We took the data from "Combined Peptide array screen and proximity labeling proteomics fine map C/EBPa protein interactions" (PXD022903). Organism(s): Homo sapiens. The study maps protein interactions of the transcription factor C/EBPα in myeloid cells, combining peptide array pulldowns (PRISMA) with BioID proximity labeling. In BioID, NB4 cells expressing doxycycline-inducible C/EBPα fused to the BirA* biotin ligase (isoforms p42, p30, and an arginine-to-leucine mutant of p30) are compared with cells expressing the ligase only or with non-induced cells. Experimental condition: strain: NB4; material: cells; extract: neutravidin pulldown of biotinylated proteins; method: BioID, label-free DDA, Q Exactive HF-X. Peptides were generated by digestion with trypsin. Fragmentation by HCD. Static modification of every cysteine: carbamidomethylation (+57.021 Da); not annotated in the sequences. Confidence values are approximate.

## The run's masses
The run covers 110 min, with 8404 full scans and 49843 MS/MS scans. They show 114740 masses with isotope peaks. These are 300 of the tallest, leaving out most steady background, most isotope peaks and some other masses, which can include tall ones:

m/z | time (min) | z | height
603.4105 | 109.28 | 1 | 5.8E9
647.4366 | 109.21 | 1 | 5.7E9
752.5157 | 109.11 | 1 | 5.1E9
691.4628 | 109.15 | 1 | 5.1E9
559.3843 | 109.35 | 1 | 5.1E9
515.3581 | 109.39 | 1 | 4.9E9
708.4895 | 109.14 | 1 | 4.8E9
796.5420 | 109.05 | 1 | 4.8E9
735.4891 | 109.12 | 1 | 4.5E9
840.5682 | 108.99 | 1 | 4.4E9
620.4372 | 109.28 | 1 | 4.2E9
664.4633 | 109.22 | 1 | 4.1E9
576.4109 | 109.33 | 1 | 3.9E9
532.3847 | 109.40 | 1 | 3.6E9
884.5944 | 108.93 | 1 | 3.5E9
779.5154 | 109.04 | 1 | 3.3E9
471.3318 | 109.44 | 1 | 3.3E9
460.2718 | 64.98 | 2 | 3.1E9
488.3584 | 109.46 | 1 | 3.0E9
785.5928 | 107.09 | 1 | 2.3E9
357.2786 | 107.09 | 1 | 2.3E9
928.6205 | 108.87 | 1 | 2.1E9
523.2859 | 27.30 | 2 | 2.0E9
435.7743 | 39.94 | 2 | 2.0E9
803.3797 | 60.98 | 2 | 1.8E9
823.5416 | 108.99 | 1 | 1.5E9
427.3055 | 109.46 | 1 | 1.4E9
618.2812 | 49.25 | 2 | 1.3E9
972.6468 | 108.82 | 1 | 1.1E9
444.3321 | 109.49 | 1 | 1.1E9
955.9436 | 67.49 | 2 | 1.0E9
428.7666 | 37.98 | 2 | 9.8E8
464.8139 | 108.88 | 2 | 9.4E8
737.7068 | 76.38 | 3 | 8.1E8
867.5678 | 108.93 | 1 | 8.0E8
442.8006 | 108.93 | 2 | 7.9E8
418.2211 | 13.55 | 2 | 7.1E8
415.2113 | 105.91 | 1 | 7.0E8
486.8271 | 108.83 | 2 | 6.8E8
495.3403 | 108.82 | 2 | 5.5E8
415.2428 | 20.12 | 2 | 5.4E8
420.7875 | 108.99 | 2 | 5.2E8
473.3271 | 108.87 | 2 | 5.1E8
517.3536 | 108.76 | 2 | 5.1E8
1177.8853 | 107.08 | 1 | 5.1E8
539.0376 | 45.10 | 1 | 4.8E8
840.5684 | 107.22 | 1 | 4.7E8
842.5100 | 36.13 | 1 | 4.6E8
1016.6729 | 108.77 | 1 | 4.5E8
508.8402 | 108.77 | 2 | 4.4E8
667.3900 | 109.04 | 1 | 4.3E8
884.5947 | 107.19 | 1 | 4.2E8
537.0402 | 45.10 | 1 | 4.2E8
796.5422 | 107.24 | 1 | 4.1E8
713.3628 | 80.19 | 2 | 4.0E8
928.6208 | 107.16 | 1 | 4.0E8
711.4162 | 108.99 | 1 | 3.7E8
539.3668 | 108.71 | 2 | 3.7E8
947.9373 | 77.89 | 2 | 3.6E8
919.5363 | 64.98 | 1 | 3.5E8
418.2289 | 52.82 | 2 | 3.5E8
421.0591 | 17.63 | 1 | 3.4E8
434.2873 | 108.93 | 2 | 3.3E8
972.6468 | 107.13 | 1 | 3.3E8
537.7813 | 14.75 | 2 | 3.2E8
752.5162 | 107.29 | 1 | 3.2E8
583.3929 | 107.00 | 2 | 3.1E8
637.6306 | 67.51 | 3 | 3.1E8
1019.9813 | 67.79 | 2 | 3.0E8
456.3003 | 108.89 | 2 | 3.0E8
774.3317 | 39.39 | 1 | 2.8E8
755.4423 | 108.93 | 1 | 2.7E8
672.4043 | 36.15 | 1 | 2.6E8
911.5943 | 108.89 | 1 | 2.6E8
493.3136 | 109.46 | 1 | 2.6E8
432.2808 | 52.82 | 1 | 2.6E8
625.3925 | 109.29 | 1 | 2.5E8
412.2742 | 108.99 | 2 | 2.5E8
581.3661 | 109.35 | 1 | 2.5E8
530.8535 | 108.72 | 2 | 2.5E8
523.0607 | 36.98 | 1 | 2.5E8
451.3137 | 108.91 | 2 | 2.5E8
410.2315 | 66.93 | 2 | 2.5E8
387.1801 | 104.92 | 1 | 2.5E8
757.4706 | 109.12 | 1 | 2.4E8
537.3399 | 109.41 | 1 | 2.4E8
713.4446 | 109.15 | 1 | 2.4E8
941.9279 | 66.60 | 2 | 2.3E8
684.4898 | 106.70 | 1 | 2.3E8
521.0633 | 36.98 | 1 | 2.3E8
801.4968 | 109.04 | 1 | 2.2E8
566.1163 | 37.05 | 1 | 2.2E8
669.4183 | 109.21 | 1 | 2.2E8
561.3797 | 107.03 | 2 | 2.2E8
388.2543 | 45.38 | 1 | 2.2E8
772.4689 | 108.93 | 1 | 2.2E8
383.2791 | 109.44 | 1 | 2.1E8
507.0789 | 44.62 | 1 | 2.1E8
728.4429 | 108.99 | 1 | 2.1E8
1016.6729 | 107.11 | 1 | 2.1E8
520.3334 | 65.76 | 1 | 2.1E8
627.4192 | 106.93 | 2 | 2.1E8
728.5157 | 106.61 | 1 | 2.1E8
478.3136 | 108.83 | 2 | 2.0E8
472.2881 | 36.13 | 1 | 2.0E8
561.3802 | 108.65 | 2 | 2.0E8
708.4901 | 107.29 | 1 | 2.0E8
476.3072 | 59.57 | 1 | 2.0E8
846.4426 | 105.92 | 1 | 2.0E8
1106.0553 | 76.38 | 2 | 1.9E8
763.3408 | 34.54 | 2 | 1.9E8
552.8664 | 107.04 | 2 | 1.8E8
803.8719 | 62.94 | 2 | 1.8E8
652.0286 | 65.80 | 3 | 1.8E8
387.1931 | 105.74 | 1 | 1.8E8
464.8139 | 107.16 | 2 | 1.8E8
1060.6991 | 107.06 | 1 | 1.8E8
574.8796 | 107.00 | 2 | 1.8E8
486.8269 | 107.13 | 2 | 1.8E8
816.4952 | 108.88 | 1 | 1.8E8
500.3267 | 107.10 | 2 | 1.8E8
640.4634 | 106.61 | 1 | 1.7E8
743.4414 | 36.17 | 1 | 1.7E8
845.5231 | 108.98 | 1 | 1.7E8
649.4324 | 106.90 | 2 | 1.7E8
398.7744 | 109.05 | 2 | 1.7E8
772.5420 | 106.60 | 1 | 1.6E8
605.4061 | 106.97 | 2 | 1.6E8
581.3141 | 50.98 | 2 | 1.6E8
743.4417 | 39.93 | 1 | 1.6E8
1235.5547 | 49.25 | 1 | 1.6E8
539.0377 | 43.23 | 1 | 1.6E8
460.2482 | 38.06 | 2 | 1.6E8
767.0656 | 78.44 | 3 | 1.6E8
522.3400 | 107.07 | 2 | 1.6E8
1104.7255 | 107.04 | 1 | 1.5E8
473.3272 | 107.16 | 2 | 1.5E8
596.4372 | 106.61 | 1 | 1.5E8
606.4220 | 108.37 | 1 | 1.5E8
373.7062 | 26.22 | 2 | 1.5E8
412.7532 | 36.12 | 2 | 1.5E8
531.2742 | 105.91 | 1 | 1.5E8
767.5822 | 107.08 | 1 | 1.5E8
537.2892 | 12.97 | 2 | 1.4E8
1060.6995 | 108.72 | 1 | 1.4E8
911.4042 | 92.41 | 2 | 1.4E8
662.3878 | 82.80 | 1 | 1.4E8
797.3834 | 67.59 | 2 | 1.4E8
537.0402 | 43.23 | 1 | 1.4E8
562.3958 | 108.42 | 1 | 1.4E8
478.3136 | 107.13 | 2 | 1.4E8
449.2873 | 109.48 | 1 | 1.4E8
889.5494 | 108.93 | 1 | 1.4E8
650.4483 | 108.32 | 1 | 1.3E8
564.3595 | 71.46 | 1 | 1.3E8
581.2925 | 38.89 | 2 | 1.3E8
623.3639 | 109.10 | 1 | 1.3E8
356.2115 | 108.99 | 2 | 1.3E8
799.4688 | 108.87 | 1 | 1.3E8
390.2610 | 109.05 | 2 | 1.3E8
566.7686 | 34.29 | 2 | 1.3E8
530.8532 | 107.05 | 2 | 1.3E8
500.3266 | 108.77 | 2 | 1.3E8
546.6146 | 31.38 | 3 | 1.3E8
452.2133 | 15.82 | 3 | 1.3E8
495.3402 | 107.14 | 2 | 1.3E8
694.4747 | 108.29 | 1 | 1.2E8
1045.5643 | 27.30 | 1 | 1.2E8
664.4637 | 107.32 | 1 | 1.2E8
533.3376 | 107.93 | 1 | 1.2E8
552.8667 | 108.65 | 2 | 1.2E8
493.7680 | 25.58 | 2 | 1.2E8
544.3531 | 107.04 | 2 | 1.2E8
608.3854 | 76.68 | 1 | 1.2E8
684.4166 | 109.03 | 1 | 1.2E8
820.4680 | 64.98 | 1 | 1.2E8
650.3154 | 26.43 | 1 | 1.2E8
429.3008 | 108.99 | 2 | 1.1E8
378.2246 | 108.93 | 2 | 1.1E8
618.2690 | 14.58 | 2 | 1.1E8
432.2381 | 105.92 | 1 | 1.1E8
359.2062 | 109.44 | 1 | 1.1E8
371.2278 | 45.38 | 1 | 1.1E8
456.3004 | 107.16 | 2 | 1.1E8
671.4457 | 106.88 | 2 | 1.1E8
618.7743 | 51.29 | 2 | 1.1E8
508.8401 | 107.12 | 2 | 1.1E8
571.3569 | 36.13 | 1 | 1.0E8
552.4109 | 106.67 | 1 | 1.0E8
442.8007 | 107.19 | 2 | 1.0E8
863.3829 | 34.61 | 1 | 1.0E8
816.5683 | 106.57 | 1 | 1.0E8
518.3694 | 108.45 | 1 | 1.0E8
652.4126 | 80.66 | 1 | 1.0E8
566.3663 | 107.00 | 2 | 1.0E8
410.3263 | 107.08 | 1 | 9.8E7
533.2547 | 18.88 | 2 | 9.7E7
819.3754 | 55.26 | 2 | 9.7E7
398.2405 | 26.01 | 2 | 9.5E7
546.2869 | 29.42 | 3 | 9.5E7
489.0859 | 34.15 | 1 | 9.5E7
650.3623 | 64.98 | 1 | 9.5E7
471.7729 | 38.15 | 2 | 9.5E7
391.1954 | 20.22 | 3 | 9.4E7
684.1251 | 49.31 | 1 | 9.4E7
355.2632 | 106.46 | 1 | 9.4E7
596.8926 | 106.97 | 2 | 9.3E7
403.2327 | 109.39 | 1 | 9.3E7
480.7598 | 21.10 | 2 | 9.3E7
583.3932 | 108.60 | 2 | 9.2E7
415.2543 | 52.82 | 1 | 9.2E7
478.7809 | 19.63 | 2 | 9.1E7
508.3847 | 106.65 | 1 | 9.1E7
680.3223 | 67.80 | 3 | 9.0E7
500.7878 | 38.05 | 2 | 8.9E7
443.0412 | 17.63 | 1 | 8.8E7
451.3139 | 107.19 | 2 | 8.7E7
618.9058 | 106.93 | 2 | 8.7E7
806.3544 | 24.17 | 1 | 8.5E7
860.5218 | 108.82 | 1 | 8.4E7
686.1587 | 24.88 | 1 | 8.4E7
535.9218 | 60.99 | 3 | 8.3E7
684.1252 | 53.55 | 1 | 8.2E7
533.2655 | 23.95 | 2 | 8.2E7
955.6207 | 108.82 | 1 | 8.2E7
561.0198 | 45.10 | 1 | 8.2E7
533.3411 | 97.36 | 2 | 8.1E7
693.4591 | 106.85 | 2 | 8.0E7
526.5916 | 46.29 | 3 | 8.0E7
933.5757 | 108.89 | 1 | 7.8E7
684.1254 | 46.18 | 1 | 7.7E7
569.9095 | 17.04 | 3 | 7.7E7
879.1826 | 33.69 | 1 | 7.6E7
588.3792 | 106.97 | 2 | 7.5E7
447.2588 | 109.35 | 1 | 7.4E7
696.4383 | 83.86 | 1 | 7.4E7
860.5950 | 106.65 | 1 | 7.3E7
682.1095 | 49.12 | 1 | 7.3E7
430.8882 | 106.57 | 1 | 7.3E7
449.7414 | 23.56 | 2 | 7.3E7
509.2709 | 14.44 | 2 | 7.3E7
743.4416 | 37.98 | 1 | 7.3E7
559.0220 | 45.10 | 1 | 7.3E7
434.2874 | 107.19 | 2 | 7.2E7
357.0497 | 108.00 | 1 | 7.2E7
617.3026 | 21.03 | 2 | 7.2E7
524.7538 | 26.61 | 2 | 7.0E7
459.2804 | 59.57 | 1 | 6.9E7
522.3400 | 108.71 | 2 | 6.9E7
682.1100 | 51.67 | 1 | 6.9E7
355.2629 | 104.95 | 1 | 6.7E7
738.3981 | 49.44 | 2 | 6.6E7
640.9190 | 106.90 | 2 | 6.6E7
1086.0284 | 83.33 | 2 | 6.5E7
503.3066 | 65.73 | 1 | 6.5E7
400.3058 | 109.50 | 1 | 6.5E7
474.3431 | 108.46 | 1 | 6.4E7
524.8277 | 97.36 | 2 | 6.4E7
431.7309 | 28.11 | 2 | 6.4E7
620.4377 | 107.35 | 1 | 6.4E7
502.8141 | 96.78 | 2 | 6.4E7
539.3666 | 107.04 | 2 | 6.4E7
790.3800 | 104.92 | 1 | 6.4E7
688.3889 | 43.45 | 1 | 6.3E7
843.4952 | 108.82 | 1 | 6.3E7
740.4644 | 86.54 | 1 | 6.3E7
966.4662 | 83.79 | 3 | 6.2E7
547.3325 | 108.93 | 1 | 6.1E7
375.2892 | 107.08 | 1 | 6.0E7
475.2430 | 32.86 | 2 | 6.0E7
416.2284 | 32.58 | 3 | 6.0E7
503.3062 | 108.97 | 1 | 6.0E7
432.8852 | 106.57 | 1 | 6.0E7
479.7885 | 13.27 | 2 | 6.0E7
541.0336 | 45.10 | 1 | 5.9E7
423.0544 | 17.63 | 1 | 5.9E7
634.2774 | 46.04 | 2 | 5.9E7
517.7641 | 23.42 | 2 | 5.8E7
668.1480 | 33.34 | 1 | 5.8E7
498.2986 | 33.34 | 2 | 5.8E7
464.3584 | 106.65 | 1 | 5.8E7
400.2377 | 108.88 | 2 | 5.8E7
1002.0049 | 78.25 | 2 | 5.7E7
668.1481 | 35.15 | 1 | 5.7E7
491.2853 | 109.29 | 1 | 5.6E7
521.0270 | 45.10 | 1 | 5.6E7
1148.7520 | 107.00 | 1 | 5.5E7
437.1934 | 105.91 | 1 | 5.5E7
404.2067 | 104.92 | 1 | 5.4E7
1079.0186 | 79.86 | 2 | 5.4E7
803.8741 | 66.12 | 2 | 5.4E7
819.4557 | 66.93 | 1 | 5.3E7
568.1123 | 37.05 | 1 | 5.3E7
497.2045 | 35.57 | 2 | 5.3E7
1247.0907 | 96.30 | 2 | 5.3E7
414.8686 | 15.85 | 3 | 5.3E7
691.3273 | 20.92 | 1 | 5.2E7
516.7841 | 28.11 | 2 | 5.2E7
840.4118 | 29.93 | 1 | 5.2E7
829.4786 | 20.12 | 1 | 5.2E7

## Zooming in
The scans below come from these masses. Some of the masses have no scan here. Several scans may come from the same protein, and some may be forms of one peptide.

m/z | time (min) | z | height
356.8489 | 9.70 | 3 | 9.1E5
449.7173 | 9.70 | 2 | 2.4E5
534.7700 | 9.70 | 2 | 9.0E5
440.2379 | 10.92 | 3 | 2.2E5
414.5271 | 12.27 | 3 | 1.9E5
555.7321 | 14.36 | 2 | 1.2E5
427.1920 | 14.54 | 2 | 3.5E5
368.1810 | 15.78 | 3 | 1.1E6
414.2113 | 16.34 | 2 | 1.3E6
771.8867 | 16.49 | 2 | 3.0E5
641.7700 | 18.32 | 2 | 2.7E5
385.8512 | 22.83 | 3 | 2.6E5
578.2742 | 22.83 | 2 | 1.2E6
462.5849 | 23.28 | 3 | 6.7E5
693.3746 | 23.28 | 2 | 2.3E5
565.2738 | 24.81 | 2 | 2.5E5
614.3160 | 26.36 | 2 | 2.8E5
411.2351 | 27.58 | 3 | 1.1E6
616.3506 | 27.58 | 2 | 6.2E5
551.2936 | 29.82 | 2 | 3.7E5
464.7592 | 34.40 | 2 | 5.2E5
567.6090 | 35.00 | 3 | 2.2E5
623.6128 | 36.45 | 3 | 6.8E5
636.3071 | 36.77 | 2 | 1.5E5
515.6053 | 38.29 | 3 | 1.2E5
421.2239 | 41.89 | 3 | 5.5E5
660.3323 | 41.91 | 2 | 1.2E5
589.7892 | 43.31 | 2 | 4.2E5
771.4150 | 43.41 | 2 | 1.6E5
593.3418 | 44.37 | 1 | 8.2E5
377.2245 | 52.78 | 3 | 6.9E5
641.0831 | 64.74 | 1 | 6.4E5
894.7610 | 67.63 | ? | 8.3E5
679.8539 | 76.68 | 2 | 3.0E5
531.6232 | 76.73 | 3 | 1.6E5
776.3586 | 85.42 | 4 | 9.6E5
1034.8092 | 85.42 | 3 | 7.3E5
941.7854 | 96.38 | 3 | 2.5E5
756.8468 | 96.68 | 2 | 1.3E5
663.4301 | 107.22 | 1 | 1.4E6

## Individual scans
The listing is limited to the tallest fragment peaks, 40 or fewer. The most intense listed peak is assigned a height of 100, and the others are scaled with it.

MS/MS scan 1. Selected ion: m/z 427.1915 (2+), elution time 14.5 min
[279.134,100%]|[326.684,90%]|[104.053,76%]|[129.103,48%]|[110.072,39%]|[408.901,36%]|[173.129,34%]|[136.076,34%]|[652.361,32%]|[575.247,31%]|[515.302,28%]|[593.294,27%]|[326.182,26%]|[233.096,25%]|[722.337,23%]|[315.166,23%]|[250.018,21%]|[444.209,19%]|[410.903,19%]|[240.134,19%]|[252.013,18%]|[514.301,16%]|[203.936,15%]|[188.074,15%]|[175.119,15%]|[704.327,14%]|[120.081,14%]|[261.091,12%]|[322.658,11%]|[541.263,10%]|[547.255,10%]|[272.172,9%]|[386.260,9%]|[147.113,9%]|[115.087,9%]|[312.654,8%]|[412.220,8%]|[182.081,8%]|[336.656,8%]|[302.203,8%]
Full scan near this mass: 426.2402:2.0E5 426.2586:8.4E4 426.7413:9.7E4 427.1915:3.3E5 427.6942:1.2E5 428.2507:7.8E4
Identified fragments:
182.081,y1
279.134,y2
593.294,y5
722.337,y6
261.091,b2
575.247,b5
336.656,b6++
704.327,y6-H2O
233.096,a2
547.255,a5
315.166,internal-EKG
412.220,internal-KGEP
444.209,internal-EKGE
104.053,immonium M
136.076,immonium Y
Interpretation: MEKGEPY
Conf.: fairly confident, 90%

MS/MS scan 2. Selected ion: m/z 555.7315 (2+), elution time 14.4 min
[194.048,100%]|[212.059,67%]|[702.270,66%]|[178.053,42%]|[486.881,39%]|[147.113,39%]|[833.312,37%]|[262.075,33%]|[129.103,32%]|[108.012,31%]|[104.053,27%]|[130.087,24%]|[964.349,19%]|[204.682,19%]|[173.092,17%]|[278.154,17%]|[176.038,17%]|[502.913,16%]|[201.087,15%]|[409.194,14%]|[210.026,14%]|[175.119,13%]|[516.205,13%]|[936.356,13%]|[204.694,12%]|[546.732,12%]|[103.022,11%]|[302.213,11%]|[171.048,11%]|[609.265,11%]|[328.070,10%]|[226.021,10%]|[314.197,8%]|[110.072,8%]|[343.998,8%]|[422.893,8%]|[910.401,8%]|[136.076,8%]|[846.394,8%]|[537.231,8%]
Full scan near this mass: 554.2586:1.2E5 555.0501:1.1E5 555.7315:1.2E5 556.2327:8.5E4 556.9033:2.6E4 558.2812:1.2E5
Identified fragments:
147.113,y1
278.154,y2
409.194,y3
516.205,b4
702.270,b6
833.312,b7
964.349,b8
129.103,y1-H2O
130.087,y1-NH3
936.356,a8
546.732,p-H2O++
104.053,immonium M
Interpretation: RDEDADMMK
Conf.: confident, 99%

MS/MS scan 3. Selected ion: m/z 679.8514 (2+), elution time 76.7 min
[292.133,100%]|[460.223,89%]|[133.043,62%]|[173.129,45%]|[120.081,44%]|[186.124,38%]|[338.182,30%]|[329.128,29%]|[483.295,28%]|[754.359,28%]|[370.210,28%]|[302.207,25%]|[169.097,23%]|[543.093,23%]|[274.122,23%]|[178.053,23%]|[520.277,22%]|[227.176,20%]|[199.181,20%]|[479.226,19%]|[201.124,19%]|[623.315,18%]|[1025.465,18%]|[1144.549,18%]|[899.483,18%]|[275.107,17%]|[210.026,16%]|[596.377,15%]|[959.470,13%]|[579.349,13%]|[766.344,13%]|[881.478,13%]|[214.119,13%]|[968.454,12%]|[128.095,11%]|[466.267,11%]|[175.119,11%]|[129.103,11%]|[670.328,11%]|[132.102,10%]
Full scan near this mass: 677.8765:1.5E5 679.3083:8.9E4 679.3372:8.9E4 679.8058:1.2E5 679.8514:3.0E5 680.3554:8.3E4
Identified fragments:
132.102,y1
292.133,y2
460.223,y4
227.176,b2
483.295,b5
596.377,b6
899.483,b9
274.122,y2-H2O
466.267,b5-NH3
579.349,b6-NH3
881.478,b9-H2O
199.181,a2
329.128,internal-PAC
370.210,internal-IANA
133.043,immonium C(cam)
Interpretation: IIANALSSEPACL
Conf.: confident, 99%

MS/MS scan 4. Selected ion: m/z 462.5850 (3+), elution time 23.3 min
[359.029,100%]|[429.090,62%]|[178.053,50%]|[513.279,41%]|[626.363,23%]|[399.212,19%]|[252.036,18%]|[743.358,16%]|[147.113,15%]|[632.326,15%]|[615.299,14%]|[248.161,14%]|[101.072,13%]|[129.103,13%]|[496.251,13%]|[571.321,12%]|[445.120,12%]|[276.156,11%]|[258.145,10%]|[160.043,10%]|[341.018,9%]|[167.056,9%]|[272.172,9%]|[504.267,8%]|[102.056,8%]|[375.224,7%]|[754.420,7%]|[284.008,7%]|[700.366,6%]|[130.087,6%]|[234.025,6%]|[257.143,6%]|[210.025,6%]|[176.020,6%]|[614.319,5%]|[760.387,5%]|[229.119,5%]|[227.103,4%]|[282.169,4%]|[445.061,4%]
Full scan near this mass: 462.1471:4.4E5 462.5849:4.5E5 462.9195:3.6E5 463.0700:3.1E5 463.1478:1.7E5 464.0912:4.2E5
Identified fragments:
147.113,y1
276.156,y2
375.224,y3
504.267,y4
632.326,y5
760.387,y6
513.279,b4
257.143,b4++
626.363,b5
754.420,b6
129.103,y1-H2O
130.087,y1-NH3
258.145,y2-H2O
614.319,y5-H2O
615.299,y5-NH3
743.358,y6-NH3
496.251,b4-NH3
101.072,a1
102.056,immonium E
Interpretation: QRVELQQEVEK
Conf.: confident, 99%

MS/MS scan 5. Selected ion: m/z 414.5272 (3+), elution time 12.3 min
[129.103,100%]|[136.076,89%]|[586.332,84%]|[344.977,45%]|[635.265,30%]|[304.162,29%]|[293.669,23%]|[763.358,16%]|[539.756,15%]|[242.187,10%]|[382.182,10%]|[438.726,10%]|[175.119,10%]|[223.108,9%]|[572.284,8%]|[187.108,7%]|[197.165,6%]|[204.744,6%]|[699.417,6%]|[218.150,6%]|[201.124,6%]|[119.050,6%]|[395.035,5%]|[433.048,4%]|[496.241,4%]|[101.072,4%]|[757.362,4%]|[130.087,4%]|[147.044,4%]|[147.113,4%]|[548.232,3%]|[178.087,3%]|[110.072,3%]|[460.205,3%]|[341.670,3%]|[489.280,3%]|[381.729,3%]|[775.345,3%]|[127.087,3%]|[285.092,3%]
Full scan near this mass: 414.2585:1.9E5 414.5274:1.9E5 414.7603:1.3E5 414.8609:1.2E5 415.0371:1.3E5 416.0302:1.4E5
Identified fragments:
175.119,y1
304.162,y2
548.232,y4
635.265,y5
763.358,y6
382.182,y6++
438.726,y7++
496.241,y8++
539.756,y9++
223.108,a2
460.205,internal-KSED
136.076,immonium Y
Interpretation: YSDIKSEDER
Conf.: confident, 99%

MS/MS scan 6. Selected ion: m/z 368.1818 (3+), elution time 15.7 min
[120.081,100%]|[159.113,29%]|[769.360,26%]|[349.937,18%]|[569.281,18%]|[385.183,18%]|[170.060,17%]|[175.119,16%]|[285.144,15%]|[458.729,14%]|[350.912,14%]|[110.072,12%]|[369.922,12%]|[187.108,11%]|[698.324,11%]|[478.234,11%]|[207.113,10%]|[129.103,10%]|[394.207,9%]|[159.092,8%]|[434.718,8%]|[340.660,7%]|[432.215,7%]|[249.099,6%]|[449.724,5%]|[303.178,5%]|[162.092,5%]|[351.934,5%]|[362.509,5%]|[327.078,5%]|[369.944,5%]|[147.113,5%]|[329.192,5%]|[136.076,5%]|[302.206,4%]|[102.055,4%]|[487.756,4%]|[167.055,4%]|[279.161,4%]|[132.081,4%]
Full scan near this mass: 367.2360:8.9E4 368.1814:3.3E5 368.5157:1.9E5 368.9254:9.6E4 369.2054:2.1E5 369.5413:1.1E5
Identified fragments:
175.119,y1
569.281,y4
285.144,y4++
698.324,y5
769.360,y6
385.183,y6++
434.718,y7++
478.234,y8++
340.660,y5-H2O++
207.113,a2
362.509,p-NH3+++
159.113,internal-SV-CO
187.108,internal-SV
102.055,immonium E
110.072,immonium H
120.081,immonium F
Interpretation: FSVAEHQER
Conf.: confident, 99%

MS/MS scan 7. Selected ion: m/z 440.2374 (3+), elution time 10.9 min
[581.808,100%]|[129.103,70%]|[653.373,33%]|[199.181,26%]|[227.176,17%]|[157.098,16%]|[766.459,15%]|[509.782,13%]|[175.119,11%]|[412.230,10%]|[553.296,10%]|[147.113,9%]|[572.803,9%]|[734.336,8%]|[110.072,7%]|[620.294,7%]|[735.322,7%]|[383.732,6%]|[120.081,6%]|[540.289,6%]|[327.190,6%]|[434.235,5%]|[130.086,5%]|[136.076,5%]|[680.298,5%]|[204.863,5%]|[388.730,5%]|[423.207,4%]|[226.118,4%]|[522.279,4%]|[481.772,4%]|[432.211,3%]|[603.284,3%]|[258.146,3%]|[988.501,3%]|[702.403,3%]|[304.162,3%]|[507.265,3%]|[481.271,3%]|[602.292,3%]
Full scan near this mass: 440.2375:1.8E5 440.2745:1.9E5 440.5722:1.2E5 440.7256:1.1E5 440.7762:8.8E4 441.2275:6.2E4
Identified fragments:
175.119,y1
388.730,y7++
481.271,y9++
509.782,y10++
553.296,y11++
581.808,y12++
157.098,b2
572.803,b13++
702.403,y6-NH3
680.298,b9-NH3
129.103,a2
434.235,p-H2O+++
481.772,y9++ 13C
Interpretation: GVGSGGQGPPPPRR
Conf.: confident, 99%

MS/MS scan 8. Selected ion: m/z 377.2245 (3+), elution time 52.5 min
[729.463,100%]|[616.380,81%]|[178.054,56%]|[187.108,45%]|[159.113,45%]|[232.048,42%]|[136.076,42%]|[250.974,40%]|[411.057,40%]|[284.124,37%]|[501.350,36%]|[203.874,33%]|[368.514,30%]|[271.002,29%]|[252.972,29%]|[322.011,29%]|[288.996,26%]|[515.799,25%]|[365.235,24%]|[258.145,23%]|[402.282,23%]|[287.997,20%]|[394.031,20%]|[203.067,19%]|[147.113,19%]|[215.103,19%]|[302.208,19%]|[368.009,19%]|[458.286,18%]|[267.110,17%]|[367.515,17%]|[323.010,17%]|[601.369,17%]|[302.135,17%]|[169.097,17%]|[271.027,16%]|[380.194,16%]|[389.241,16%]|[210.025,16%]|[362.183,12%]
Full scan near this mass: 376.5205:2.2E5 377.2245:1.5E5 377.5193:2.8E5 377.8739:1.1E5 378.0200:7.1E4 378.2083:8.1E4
Identified fragments:
147.113,y1
402.282,y3
501.350,y4
616.380,y5
729.463,y6
365.235,y6++
458.286,y8++
515.799,y9++
215.103,b2
302.135,b3
284.124,b3-H2O
187.108,a2
Interpretation: VDSVLDVVRK
Conf.: confident, 99%

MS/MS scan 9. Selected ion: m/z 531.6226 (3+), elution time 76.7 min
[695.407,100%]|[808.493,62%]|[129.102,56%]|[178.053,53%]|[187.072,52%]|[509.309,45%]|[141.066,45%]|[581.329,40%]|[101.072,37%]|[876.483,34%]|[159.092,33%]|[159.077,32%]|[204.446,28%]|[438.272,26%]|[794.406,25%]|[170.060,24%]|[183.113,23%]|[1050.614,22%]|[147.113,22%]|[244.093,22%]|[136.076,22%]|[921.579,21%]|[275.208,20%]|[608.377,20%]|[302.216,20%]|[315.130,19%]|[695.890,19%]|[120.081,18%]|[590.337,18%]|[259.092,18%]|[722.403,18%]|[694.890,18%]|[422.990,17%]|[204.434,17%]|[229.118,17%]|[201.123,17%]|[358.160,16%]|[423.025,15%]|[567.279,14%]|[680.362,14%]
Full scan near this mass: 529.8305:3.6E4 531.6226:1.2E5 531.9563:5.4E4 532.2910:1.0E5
Identified fragments:
147.113,y1
275.208,y2
438.272,y3
509.309,y4
608.377,y5
695.407,y6
808.493,y7
921.579,y8
1050.614,y9
590.337,y10++
187.072,b2
315.130,b3
129.102,y1-H2O
581.329,y10-H2O++
694.890,y12-H2O++
159.077,a2
183.113,internal-LS-H2O
201.123,internal-LS
229.118,internal-VE
244.093,internal-DQ
259.092,internal-EE
358.160,internal-VEE
101.072,immonium Q
136.076,immonium Y
Interpretation: ADQVEEILSVAYKK
Conf.: confident, 99%

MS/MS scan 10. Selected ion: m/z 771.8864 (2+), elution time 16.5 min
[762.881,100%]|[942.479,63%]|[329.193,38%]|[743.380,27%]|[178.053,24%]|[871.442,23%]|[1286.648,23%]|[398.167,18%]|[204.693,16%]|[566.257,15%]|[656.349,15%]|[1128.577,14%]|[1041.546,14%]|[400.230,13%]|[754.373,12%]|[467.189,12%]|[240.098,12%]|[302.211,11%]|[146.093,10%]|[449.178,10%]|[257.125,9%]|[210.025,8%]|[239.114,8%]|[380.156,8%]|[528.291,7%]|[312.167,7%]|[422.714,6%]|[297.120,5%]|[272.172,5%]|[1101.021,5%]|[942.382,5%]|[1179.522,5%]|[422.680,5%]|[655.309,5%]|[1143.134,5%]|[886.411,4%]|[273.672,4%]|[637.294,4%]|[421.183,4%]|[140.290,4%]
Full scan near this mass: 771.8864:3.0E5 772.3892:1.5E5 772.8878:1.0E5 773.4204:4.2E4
Identified fragments:
329.193,y3
400.230,y4
528.291,y5
656.349,y7
743.380,y8
871.442,y9
942.479,y10
1041.546,y11
1128.577,y12
1286.648,y14
257.125,b2
312.167,y3-NH3
239.114,b2-H2O
240.098,b2-NH3
297.120,b3-NH3
398.167,b4-NH3
655.309,b7-NH3
762.881,p-H2O++
Interpretation: QQGTSVAQSGAQAPGR
Conf.: confident, 99%

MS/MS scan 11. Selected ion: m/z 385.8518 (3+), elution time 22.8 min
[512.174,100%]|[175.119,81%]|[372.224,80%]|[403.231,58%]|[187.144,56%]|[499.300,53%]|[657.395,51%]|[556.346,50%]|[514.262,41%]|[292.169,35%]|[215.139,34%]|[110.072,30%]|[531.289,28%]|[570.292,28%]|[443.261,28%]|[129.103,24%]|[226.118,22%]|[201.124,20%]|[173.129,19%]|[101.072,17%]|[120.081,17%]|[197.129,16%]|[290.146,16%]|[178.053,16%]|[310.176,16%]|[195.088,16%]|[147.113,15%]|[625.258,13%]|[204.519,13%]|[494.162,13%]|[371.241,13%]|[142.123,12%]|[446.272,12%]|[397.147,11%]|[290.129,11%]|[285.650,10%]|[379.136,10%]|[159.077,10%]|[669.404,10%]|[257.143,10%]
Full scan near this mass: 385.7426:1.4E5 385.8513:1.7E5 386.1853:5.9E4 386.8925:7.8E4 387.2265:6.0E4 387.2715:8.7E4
Identified fragments:
175.119,y1
290.146,y2
403.231,y3
531.289,y4
195.088,b2
397.147,b4
512.174,b5
625.258,b6
514.262,y4-NH3
257.143,y4-H2O++
379.136,b4-H2O
494.162,b5-H2O
101.072,immonium Q
110.072,immonium H
Interpretation: HGDSDLQLDR
Conf.: confident, 99%

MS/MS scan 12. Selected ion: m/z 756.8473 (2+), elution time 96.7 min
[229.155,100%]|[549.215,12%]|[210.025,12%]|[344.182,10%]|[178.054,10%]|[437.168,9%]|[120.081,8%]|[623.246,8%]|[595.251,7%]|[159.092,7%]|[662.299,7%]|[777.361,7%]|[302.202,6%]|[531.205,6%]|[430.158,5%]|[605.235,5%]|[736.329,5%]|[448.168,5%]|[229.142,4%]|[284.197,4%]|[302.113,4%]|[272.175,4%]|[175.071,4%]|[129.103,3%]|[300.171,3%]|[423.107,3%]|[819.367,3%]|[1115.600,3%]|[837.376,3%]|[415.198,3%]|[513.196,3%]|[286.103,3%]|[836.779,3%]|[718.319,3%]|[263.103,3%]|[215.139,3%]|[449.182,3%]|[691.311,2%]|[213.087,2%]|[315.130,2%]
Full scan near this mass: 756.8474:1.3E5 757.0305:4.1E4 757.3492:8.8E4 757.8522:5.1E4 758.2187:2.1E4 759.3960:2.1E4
Identified fragments:
229.155,y2
344.182,y3
777.361,y8
175.071,b2
437.168,b4
623.246,b5
736.329,b6
837.376,b7
605.235,b5-H2O
718.319,b6-H2O
819.367,b7-H2O
595.251,a5
213.087,internal-DP
215.139,internal-LT
263.103,internal-FD
272.175,internal-WL-CO
300.171,internal-WL
302.113,internal-DW
415.198,internal-DWL
449.182,internal-FDW
120.081,immonium F
159.092,immonium W
Interpretation: SSFDWLTGSSTDPL
Conf.: confident, 99%

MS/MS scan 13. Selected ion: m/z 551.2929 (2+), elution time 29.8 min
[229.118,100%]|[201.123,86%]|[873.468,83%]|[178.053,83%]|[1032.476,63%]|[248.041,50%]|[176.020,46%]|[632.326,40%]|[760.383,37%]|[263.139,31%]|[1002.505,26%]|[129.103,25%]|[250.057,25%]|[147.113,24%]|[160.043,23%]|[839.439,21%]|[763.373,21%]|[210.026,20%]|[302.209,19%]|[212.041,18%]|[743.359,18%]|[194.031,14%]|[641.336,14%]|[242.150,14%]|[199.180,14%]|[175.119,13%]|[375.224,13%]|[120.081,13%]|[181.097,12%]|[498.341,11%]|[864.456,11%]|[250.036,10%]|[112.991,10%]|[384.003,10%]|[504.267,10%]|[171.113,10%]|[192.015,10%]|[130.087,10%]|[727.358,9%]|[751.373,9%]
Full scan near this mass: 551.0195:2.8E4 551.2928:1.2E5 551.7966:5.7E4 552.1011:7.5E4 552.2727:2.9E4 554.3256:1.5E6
Against scan 4, the neutral mass is about 284.16 Da lighter. The peaks in common include scan 4's y1, y3, y4, y5 and y6. Moved by the same mass: scan 4's b4 to 229.118 (b2 here).
Identified fragments:
147.113,y1
375.224,y3
504.267,y4
632.326,y5
760.383,y6
873.468,y7
1002.505,y8
229.118,b2
727.358,b6
129.103,y1-H2O
130.087,y1-NH3
743.359,y6-NH3
201.123,a2
242.150,internal-LQ
Interpretation: VELQQEVEK
Conf.: confident, 99%

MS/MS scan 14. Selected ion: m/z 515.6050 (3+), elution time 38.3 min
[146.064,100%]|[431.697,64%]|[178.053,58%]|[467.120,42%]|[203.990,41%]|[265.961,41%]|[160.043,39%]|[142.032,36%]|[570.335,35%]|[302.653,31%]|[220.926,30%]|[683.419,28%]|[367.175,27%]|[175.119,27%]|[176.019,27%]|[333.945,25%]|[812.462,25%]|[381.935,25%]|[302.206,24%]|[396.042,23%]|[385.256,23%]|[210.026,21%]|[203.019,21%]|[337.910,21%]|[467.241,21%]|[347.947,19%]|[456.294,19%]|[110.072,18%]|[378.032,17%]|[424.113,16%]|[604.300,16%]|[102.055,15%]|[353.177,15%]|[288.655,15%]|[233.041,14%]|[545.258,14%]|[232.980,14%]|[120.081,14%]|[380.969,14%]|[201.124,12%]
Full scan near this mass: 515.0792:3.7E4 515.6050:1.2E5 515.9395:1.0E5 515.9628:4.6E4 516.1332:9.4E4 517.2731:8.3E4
Identified fragments:
175.119,y1
385.256,y3
456.294,y4
570.335,y5
683.419,y6
812.462,y7
467.241,b3
604.300,b4
302.653,b4++
367.175,b5++
431.697,b6++
545.258,b8++
102.055,immonium E
110.072,immonium H
120.081,immonium F
Interpretation: RFYHEELNAPIR
Conf.: confident, 99%

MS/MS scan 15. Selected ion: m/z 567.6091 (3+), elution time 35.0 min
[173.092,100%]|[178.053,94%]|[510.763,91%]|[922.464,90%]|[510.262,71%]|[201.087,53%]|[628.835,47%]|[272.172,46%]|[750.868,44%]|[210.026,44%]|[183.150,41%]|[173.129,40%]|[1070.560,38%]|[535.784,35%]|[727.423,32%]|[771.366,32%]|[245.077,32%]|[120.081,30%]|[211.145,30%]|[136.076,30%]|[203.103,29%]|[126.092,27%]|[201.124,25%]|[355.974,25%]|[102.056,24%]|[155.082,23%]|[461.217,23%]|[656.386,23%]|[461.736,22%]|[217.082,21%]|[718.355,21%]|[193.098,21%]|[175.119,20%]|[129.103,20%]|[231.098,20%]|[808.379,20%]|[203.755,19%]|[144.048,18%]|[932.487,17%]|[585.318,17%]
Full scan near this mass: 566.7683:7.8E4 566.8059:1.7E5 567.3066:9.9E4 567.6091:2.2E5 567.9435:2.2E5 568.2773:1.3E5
Identified fragments:
175.119,y1
272.172,y2
656.386,y5
727.423,y6
1070.560,y9
535.784,y9++
585.318,y10++
628.835,y11++
750.868,y13++
201.087,b2
173.092,a2
102.056,immonium E
Interpretation: AEDESVDDLAQQKPR
Conf.: confident, 99%

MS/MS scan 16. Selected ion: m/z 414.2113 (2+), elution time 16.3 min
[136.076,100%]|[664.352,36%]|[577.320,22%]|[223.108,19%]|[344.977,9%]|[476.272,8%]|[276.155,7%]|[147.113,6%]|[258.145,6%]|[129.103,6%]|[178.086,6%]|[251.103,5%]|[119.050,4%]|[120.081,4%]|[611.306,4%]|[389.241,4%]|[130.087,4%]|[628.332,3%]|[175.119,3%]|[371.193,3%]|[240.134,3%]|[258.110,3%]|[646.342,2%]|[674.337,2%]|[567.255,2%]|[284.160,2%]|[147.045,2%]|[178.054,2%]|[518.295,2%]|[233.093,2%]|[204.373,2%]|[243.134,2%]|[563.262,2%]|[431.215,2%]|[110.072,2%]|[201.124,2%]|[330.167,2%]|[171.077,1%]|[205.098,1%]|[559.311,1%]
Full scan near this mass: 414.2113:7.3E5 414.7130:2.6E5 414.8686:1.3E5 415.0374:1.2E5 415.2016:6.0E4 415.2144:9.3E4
Identified fragments:
147.113,y1
276.155,y2
389.241,y3
476.272,y4
577.320,y5
664.352,y6
251.103,b2
129.103,y1-H2O
130.087,y1-NH3
258.145,y2-H2O
559.311,y5-H2O
646.342,y6-H2O
233.093,b2-H2O
223.108,a2
201.124,internal-SL
243.134,internal-LE
330.167,internal-SLE
431.215,internal-TSLE
136.076,immonium Y
Interpretation: YSTSLEK
Conf.: confident, 99%

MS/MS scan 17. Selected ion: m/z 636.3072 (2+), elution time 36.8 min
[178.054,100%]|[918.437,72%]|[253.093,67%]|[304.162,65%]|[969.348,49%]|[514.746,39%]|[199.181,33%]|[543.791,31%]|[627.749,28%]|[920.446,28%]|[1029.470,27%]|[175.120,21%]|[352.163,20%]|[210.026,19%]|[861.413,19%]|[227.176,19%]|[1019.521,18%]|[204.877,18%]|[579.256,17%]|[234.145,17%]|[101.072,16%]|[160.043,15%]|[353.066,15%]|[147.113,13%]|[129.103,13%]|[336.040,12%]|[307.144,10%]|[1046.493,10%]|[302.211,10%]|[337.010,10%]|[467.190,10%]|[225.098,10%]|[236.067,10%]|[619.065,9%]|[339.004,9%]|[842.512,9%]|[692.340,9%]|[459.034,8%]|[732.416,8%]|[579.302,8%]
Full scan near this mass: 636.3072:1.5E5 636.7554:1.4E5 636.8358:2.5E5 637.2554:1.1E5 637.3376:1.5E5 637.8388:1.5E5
Identified fragments:
147.113,y1
307.144,y2
579.256,y5
692.340,y6
920.446,y8
1019.521,y9
253.093,b2
352.163,b3
467.190,b4
129.103,y1-H2O
225.098,a2
Interpretation: DHVDLLTGNCK
Conf.: confident, 99%

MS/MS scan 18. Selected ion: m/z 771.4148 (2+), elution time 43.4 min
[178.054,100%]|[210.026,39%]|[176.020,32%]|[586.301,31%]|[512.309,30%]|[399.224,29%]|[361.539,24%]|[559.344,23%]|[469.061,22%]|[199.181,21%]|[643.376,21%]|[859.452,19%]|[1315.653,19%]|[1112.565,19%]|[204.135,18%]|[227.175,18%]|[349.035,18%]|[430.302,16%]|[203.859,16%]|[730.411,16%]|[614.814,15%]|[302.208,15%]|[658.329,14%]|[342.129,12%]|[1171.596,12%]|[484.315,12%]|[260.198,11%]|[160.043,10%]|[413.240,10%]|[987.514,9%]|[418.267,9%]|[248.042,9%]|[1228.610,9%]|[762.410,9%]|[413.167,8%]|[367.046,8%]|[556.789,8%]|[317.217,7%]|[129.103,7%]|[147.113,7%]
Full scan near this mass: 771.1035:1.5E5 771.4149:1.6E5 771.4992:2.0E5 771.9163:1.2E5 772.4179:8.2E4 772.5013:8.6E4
Identified fragments:
147.113,y1
204.135,y2
317.217,y3
418.267,y4
643.376,y6
730.411,y7
859.452,y8
987.514,y9
1171.596,y11
586.301,y11++
1228.610,y12
614.814,y12++
1315.653,y13
658.329,y13++
227.175,b2
129.103,y1-H2O
199.181,a2
762.410,p-H2O++
Interpretation: LLSGPSQESPQTLGK
Conf.: confident, 99%

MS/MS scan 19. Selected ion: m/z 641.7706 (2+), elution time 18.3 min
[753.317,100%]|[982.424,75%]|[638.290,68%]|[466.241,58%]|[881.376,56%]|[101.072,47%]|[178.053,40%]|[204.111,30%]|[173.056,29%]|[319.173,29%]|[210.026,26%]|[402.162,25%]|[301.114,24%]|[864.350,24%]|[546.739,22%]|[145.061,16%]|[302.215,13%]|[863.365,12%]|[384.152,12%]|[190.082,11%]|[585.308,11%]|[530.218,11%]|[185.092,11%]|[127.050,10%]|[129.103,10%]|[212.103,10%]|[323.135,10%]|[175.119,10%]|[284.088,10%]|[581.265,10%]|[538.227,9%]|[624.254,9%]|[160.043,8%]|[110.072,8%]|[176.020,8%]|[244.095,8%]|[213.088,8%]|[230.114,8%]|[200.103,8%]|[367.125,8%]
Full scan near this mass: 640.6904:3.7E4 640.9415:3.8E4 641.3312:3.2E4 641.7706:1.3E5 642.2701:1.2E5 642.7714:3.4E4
Identified fragments:
175.119,y1
319.173,y3
466.241,y4
581.265,y5
638.290,y6
753.317,y7
881.376,y8
982.424,y9
173.056,b2
301.114,b3
402.162,b4
530.218,b5
863.365,y8-H2O
864.350,y8-NH3
546.739,y10-H2O++
284.088,b3-NH3
384.152,b4-H2O
145.061,a2
212.103,internal-QT-H2O
230.114,internal-QT
244.095,internal-DQ
101.072,immonium Q
Interpretation: GDQTQDGDFGSR
Conf.: confident, 99%

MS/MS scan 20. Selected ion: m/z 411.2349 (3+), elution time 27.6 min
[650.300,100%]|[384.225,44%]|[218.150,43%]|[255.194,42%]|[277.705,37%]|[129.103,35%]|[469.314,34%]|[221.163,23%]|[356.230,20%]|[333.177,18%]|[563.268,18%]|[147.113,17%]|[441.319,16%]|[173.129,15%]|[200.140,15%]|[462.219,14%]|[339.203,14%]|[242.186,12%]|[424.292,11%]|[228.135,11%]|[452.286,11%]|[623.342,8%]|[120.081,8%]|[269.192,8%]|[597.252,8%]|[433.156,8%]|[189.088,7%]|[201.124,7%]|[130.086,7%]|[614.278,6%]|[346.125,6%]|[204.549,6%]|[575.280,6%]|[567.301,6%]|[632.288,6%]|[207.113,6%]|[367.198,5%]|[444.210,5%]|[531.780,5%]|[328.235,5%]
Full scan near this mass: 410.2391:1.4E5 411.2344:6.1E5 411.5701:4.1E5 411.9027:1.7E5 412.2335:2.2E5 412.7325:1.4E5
Identified fragments:
147.113,y1
218.150,y2
333.177,y3
462.219,y4
563.268,y5
650.300,y6
242.186,b2
356.230,b3
469.314,b4
129.103,y1-H2O
130.086,y1-NH3
200.140,y2-H2O
201.124,y2-NH3
444.210,y4-H2O
632.288,y6-H2O
339.203,b3-NH3
452.286,b4-NH3
328.235,a3
441.319,a4
189.088,internal-ST
228.135,internal-NI
346.125,internal-TED
433.156,internal-STED
Interpretation: IKNIISTEDAK
Conf.: confident, 99%

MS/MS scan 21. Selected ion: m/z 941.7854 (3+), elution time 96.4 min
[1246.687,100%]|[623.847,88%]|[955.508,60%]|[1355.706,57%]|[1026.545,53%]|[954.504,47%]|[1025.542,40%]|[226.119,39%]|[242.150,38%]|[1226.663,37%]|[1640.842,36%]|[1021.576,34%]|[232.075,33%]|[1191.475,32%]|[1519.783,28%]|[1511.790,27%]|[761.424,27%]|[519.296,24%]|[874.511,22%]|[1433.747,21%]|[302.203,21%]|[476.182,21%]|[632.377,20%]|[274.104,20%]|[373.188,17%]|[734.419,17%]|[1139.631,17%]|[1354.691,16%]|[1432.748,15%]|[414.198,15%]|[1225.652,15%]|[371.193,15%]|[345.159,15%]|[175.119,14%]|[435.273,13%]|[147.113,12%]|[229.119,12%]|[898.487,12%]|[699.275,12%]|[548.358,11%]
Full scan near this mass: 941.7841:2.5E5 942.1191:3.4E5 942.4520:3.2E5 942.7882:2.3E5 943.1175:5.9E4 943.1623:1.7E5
Identified fragments:
147.113,y1
519.296,y4
632.377,y5
761.424,y6
874.511,y7
1021.576,y8
1246.687,y10
623.847,y10++
1432.748,y12
1519.783,y13
232.075,b2
345.159,b3
1191.475,b11
699.275,b7-NH3
226.119,internal-PQ
229.119,internal-ID
242.150,internal-QL
274.104,internal-SGE
373.188,internal-PQF
414.198,internal-IENG
476.182,internal-SCID
1433.747,y12 13C
Interpretation: ACIENGASCIDISGEPQFLELMQLK
Conf.: confident, 99%

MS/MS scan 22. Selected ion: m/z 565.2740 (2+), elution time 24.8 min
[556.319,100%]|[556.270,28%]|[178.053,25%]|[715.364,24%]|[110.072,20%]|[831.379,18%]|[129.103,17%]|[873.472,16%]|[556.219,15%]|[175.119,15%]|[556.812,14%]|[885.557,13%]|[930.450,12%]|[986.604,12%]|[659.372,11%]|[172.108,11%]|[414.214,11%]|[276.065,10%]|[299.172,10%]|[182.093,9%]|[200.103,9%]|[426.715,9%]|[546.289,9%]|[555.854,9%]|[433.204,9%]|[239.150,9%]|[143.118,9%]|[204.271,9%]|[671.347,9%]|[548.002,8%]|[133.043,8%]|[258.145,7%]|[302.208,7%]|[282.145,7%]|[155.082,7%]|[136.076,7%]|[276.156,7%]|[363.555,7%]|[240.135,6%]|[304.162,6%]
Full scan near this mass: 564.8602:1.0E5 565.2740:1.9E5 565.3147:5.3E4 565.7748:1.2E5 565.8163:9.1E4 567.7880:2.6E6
Identified fragments:
175.119,y1
556.319,y5
671.347,y6
831.379,y7
930.450,y8
200.103,b2
299.172,b3
182.093,b2-H2O
282.145,b3-NH3
556.219,b5-H2O
172.108,a2
556.270,p-H2O++
155.082,internal-PG
276.065,internal-CD
133.043,immonium C(cam)
Interpretation: QAVCDPGNIR
Conf.: confident, 99%

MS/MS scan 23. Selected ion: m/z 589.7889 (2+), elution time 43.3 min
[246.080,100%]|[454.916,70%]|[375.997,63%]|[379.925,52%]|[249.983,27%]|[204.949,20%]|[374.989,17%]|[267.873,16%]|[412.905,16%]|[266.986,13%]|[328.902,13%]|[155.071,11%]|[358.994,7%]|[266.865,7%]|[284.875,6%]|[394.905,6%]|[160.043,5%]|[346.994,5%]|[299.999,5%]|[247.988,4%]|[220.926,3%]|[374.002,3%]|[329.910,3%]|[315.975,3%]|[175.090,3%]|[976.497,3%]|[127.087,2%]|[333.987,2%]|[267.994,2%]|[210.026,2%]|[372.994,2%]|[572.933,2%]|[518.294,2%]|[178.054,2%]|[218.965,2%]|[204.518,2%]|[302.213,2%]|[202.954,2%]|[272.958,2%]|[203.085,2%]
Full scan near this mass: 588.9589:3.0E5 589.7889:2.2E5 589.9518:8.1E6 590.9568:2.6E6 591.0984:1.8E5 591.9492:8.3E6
Identified fragments:
518.294,y4
976.497,y8
203.085,b2
175.090,a2
Interpretation: AMETEVLETR
Conf.: tentative, 60%
Lower-ranked matches: another sequence or form [tentative, 40%]

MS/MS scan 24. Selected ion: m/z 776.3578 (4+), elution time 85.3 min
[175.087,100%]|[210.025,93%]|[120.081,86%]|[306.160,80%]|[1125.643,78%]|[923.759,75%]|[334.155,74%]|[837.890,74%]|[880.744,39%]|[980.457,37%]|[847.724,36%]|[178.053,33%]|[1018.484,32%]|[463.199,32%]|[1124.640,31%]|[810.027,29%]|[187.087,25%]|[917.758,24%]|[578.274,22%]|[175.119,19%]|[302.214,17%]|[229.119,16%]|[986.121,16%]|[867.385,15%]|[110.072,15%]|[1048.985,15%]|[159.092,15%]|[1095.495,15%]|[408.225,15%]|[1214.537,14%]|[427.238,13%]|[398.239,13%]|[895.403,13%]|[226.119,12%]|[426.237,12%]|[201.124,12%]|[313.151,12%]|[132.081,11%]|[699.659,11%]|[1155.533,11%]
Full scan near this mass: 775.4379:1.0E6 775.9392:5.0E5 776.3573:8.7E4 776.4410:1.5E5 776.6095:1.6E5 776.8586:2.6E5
Identified fragments:
175.119,y1
1018.484,y9
1155.533,y10
578.274,y10++
837.890,y15++
895.403,y16++
980.457,y18++
1048.985,y19++
699.659,y19+++
1214.537,y22++
810.027,y22+++
847.724,y23+++
880.744,y24+++
923.759,y25+++
334.155,b2
463.199,b3
306.160,a2
201.124,internal-IS
229.119,internal-EV
110.072,immonium H
120.081,immonium F
159.092,immonium W
Interpretation: FWEVISDEHGIDPTGTYHGDSDLQLDR
Conf.: fairly confident, 90%

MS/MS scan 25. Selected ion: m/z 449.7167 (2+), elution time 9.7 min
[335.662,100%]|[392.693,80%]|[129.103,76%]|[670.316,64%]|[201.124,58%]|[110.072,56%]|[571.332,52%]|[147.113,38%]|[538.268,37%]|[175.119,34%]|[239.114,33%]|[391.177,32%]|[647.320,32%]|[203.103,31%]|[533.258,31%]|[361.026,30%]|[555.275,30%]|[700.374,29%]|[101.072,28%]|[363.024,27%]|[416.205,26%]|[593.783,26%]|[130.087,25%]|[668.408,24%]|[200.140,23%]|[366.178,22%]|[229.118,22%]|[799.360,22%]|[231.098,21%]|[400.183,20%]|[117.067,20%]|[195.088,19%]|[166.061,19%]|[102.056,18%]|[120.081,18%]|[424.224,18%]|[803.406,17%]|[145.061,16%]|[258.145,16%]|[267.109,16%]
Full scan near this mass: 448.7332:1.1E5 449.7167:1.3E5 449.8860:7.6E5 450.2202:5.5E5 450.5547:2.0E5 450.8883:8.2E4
Identified fragments:
147.113,y1
533.258,y4
670.316,y5
335.662,y5++
799.360,y6
400.183,y6++
229.118,b2
366.178,b3
129.103,y1-H2O
130.087,y1-NH3
258.145,y2-NH3
391.177,y6-H2O++
201.124,a2
101.072,immonium Q
102.056,immonium E
110.072,immonium H
Interpretation: VEHEEQK
Conf.: fairly confident, 95%

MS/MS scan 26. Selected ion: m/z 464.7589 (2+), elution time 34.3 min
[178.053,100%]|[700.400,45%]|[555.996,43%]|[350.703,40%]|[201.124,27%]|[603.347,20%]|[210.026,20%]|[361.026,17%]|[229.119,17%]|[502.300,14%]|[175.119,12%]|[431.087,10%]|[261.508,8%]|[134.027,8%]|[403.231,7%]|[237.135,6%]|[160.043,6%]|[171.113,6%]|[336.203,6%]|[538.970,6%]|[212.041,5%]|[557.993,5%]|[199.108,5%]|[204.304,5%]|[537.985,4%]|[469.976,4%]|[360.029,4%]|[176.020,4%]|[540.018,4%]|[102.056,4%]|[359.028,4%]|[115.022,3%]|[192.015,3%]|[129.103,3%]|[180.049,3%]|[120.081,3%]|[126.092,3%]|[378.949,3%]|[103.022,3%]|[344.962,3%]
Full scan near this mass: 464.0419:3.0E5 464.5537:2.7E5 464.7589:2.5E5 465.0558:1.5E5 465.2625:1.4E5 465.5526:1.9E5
Identified fragments:
175.119,y1
403.231,y3
502.300,y4
603.347,y5
700.400,y6
350.703,y6++
229.119,b2
201.124,a2
102.056,immonium E
Interpretation: VEPTVLDR
Conf.: confident, 99%

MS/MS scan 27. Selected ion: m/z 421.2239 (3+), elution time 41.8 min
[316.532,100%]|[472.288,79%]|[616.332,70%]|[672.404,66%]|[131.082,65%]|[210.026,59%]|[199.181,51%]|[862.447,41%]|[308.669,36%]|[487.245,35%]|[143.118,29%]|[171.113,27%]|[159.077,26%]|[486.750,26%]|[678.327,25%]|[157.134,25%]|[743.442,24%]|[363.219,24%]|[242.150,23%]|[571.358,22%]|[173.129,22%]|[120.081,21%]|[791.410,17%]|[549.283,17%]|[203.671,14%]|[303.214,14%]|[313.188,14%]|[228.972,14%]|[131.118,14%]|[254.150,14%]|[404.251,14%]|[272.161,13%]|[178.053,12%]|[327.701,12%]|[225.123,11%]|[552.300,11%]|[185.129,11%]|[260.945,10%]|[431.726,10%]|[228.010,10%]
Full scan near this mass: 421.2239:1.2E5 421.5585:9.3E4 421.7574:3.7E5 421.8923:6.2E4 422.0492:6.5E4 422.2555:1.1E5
Identified fragments:
303.214,y2
549.283,y4
678.327,y5
791.410,y6
862.447,y7
431.726,y7++
552.300,y9++
159.077,b2
272.161,b3
486.750,y8-H2O++
487.245,y8-NH3++
254.150,b3-H2O
131.082,a2
313.188,internal-ALQ
Interpretation: SALQALEMDRK
Conf.: confident, 99%

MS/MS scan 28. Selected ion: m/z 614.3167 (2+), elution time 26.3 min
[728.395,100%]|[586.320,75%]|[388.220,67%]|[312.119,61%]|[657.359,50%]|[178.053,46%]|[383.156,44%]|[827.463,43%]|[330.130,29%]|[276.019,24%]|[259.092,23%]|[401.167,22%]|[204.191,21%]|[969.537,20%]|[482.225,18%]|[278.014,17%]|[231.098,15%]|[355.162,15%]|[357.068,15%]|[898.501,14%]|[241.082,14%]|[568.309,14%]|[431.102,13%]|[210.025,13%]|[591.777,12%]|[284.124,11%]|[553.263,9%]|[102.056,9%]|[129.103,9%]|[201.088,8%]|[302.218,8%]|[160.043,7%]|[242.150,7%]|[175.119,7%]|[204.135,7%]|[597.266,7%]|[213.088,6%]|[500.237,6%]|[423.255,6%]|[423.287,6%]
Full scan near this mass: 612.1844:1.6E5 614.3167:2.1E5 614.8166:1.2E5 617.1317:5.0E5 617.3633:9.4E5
Identified fragments:
204.135,y2
388.220,y4
586.320,y6
657.359,y7
728.395,y8
827.463,y9
898.501,y10
969.537,y11
259.092,b2
330.130,b3
401.167,b4
500.237,b5
129.103,y1-H2O
568.309,y6-H2O
241.082,b2-H2O
312.119,b3-H2O
383.156,b4-H2O
482.225,b5-H2O
553.263,b6-H2O
102.056,a1
231.098,a2
201.088,internal-EA
242.150,internal-AAV
Interpretation: EEAAVAAPTPSGK
Conf.: confident, 99%

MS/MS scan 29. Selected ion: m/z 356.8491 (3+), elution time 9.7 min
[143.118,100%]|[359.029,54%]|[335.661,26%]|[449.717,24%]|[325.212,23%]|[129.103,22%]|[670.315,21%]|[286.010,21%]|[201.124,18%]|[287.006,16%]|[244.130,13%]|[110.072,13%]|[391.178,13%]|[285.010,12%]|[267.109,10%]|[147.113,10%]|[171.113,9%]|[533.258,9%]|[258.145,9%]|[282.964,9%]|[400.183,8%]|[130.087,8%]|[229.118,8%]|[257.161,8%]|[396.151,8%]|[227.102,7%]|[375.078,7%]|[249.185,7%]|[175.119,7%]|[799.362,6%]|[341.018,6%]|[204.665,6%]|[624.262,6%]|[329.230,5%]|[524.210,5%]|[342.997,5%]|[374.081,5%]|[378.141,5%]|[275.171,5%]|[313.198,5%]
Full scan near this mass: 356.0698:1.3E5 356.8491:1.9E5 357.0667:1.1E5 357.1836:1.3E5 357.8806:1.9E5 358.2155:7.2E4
Relative to scan 25, the neutral mass is about 170.11 Da heavier. The two peak together, so the shorter may have broken off the longer in the ion source. Shared peaks include that scan's y1, y4, y5, y5++, y6 and y6++.
Identified fragments:
147.113,y1
275.171,y2
533.258,y4
670.315,y5
335.661,y5++
799.362,y6
400.183,y6++
449.717,y7++
171.113,b2
129.103,y1-H2O
130.087,y1-NH3
257.161,y2-H2O
258.145,y2-NH3
391.178,y6-H2O++
143.118,a2
201.124,internal-VE-CO
229.118,internal-VE
267.109,internal-EH
378.141,internal-EHE-H2O
396.151,internal-EHE
524.210,internal-HEEQ
110.072,immonium H
Interpretation: GIVEHEEQK
Conf.: confident, 99%

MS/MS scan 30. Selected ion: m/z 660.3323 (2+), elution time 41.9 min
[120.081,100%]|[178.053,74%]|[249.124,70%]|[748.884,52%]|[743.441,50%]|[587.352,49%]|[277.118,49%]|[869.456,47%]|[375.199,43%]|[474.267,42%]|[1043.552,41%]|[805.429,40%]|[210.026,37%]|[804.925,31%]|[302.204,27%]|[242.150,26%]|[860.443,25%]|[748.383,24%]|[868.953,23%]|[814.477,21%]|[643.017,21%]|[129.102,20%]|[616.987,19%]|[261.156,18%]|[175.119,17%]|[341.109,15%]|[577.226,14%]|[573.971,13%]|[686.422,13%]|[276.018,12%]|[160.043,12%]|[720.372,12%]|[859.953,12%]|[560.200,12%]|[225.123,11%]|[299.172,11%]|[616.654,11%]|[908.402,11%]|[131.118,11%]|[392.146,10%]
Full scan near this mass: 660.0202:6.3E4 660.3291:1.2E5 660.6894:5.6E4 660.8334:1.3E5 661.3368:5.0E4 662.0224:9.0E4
Identified fragments: no ion series assigned
Interpretation: none found

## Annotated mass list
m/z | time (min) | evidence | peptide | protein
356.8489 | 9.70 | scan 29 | GIVEHEEQK | C9orf78
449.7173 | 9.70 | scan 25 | VEHEEQK | C9orf78
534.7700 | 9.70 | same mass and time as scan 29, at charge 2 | GIVEHEEQK | C9orf78
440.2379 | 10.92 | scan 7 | GVGSGGQGPPPPRR | PRRC2A
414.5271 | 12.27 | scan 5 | YSDIKSEDER | ZNF609
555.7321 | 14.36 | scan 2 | RDEDADMMK | C9orf78
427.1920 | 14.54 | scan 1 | MEKGEPY | SMARCE1
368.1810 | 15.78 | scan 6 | FSVAEHQER | TAF1 (or a close relative)
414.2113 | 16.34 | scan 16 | YSTSLEK | SART3
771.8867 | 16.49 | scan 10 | QQGTSVAQSGAQAPGR | REPIN1
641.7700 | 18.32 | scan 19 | GDQTQDGDFGSR | SART1
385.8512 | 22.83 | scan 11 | HGDSDLQLDR | TUBB
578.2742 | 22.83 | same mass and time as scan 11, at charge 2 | HGDSDLQLDR | TUBB
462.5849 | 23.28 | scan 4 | QRVELQQEVEK | MAFK
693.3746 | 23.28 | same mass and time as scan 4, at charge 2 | QRVELQQEVEK | MAFK
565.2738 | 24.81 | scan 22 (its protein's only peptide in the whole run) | QAVCDPGNIR | TOPBP1 (rests on one peptide)
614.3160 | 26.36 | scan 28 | EEAAVAAPTPSGK | ZNF316
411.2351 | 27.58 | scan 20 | IKNIISTEDAK | C9orf78
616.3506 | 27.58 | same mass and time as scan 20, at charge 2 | IKNIISTEDAK | C9orf78
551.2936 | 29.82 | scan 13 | VELQQEVEK | MAFK
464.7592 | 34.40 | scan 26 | VEPTVLDR | ZNF609
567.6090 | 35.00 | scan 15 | AEDESVDDLAQQKPR | SART1
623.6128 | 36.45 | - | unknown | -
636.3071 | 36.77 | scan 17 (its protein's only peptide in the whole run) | DHVDLLTGNCK | ZBTB39 (rests on one peptide)
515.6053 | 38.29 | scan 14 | RFYHEELNAPIR | C9orf78
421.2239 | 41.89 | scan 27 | SALQALEMDRK | SART3
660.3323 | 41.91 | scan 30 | unknown | -
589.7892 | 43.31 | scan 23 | AMETEVLETR (uncertain) | CSTF2T, if the peptide is right
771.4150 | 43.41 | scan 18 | LLSGPSQESPQTLGK | REPIN1
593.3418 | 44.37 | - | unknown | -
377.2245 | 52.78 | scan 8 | VDSVLDVVRK | TUBB (or a close relative)
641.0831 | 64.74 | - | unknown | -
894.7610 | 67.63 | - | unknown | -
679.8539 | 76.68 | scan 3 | IIANALSSEPACL | PRKDC
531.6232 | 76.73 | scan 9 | ADQVEEILSVAYKK | DDX21
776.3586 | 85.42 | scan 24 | FWEVISDEHGIDPTGTYHGDSDLQLDR | TUBB
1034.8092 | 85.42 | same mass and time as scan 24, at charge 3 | FWEVISDEHGIDPTGTYHGDSDLQLDR | TUBB
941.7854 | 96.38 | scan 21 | ACIENGASCIDISGEPQFLELMQLK | SCCPDH
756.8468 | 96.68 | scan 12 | SSFDWLTGSSTDPL | PRKDC
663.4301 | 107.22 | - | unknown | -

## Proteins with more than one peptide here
- Scans 2, 14, 20, 25 and 29: 5 peptides of Splicing factor C9orf78 (C9orf78, Q9NZ63). These scans cover residues 109-117, 128-136, 184-194 and 226-237 of its 289 residues.
- Scans 3 and 12: 2 peptides of DNA-dependent protein kinase catalytic subunit (PRKDC, P78527). These scans cover residues 2654-2667 and 3336-3348 of its 4128 residues.
- Scans 4 and 13: 2 peptides of Transcription factor MafK (MAFK, O60675). These scans cover residues 82-92 of its 156 residues.
- Scans 5 and 26: 2 peptides of Zinc finger protein 609 (ZNF609, O15014). These scans cover residues 480-487 and 1149-1158 of its 1411 residues.
- Scans 8, 11 and 24: 3 peptides of Tubulin beta chain (TUBB, P07437). These scans cover residues 20-46 and 113-122 of its 444 residues. 1 of the peptides could also come from a close relative.
- Scans 10 and 18: 2 peptides of DNA-binding protein REPIN1 (REPIN1, Q9BWE0). These scans cover residues 19-33 and 40-55 of its 567 residues.
- Scans 15 and 19: 2 peptides of U4/U6.U5 tri-snRNP-associated protein 1 (SART1, O43290). These scans cover residues 317-331 and 427-438 of its 800 residues.
- Scans 16 and 27: 2 peptides of Spliceosome associated factor 3, U4/U6 recycling protein (SART3, Q15020). These scans cover residues 758-768 and 794-800 of its 963 residues.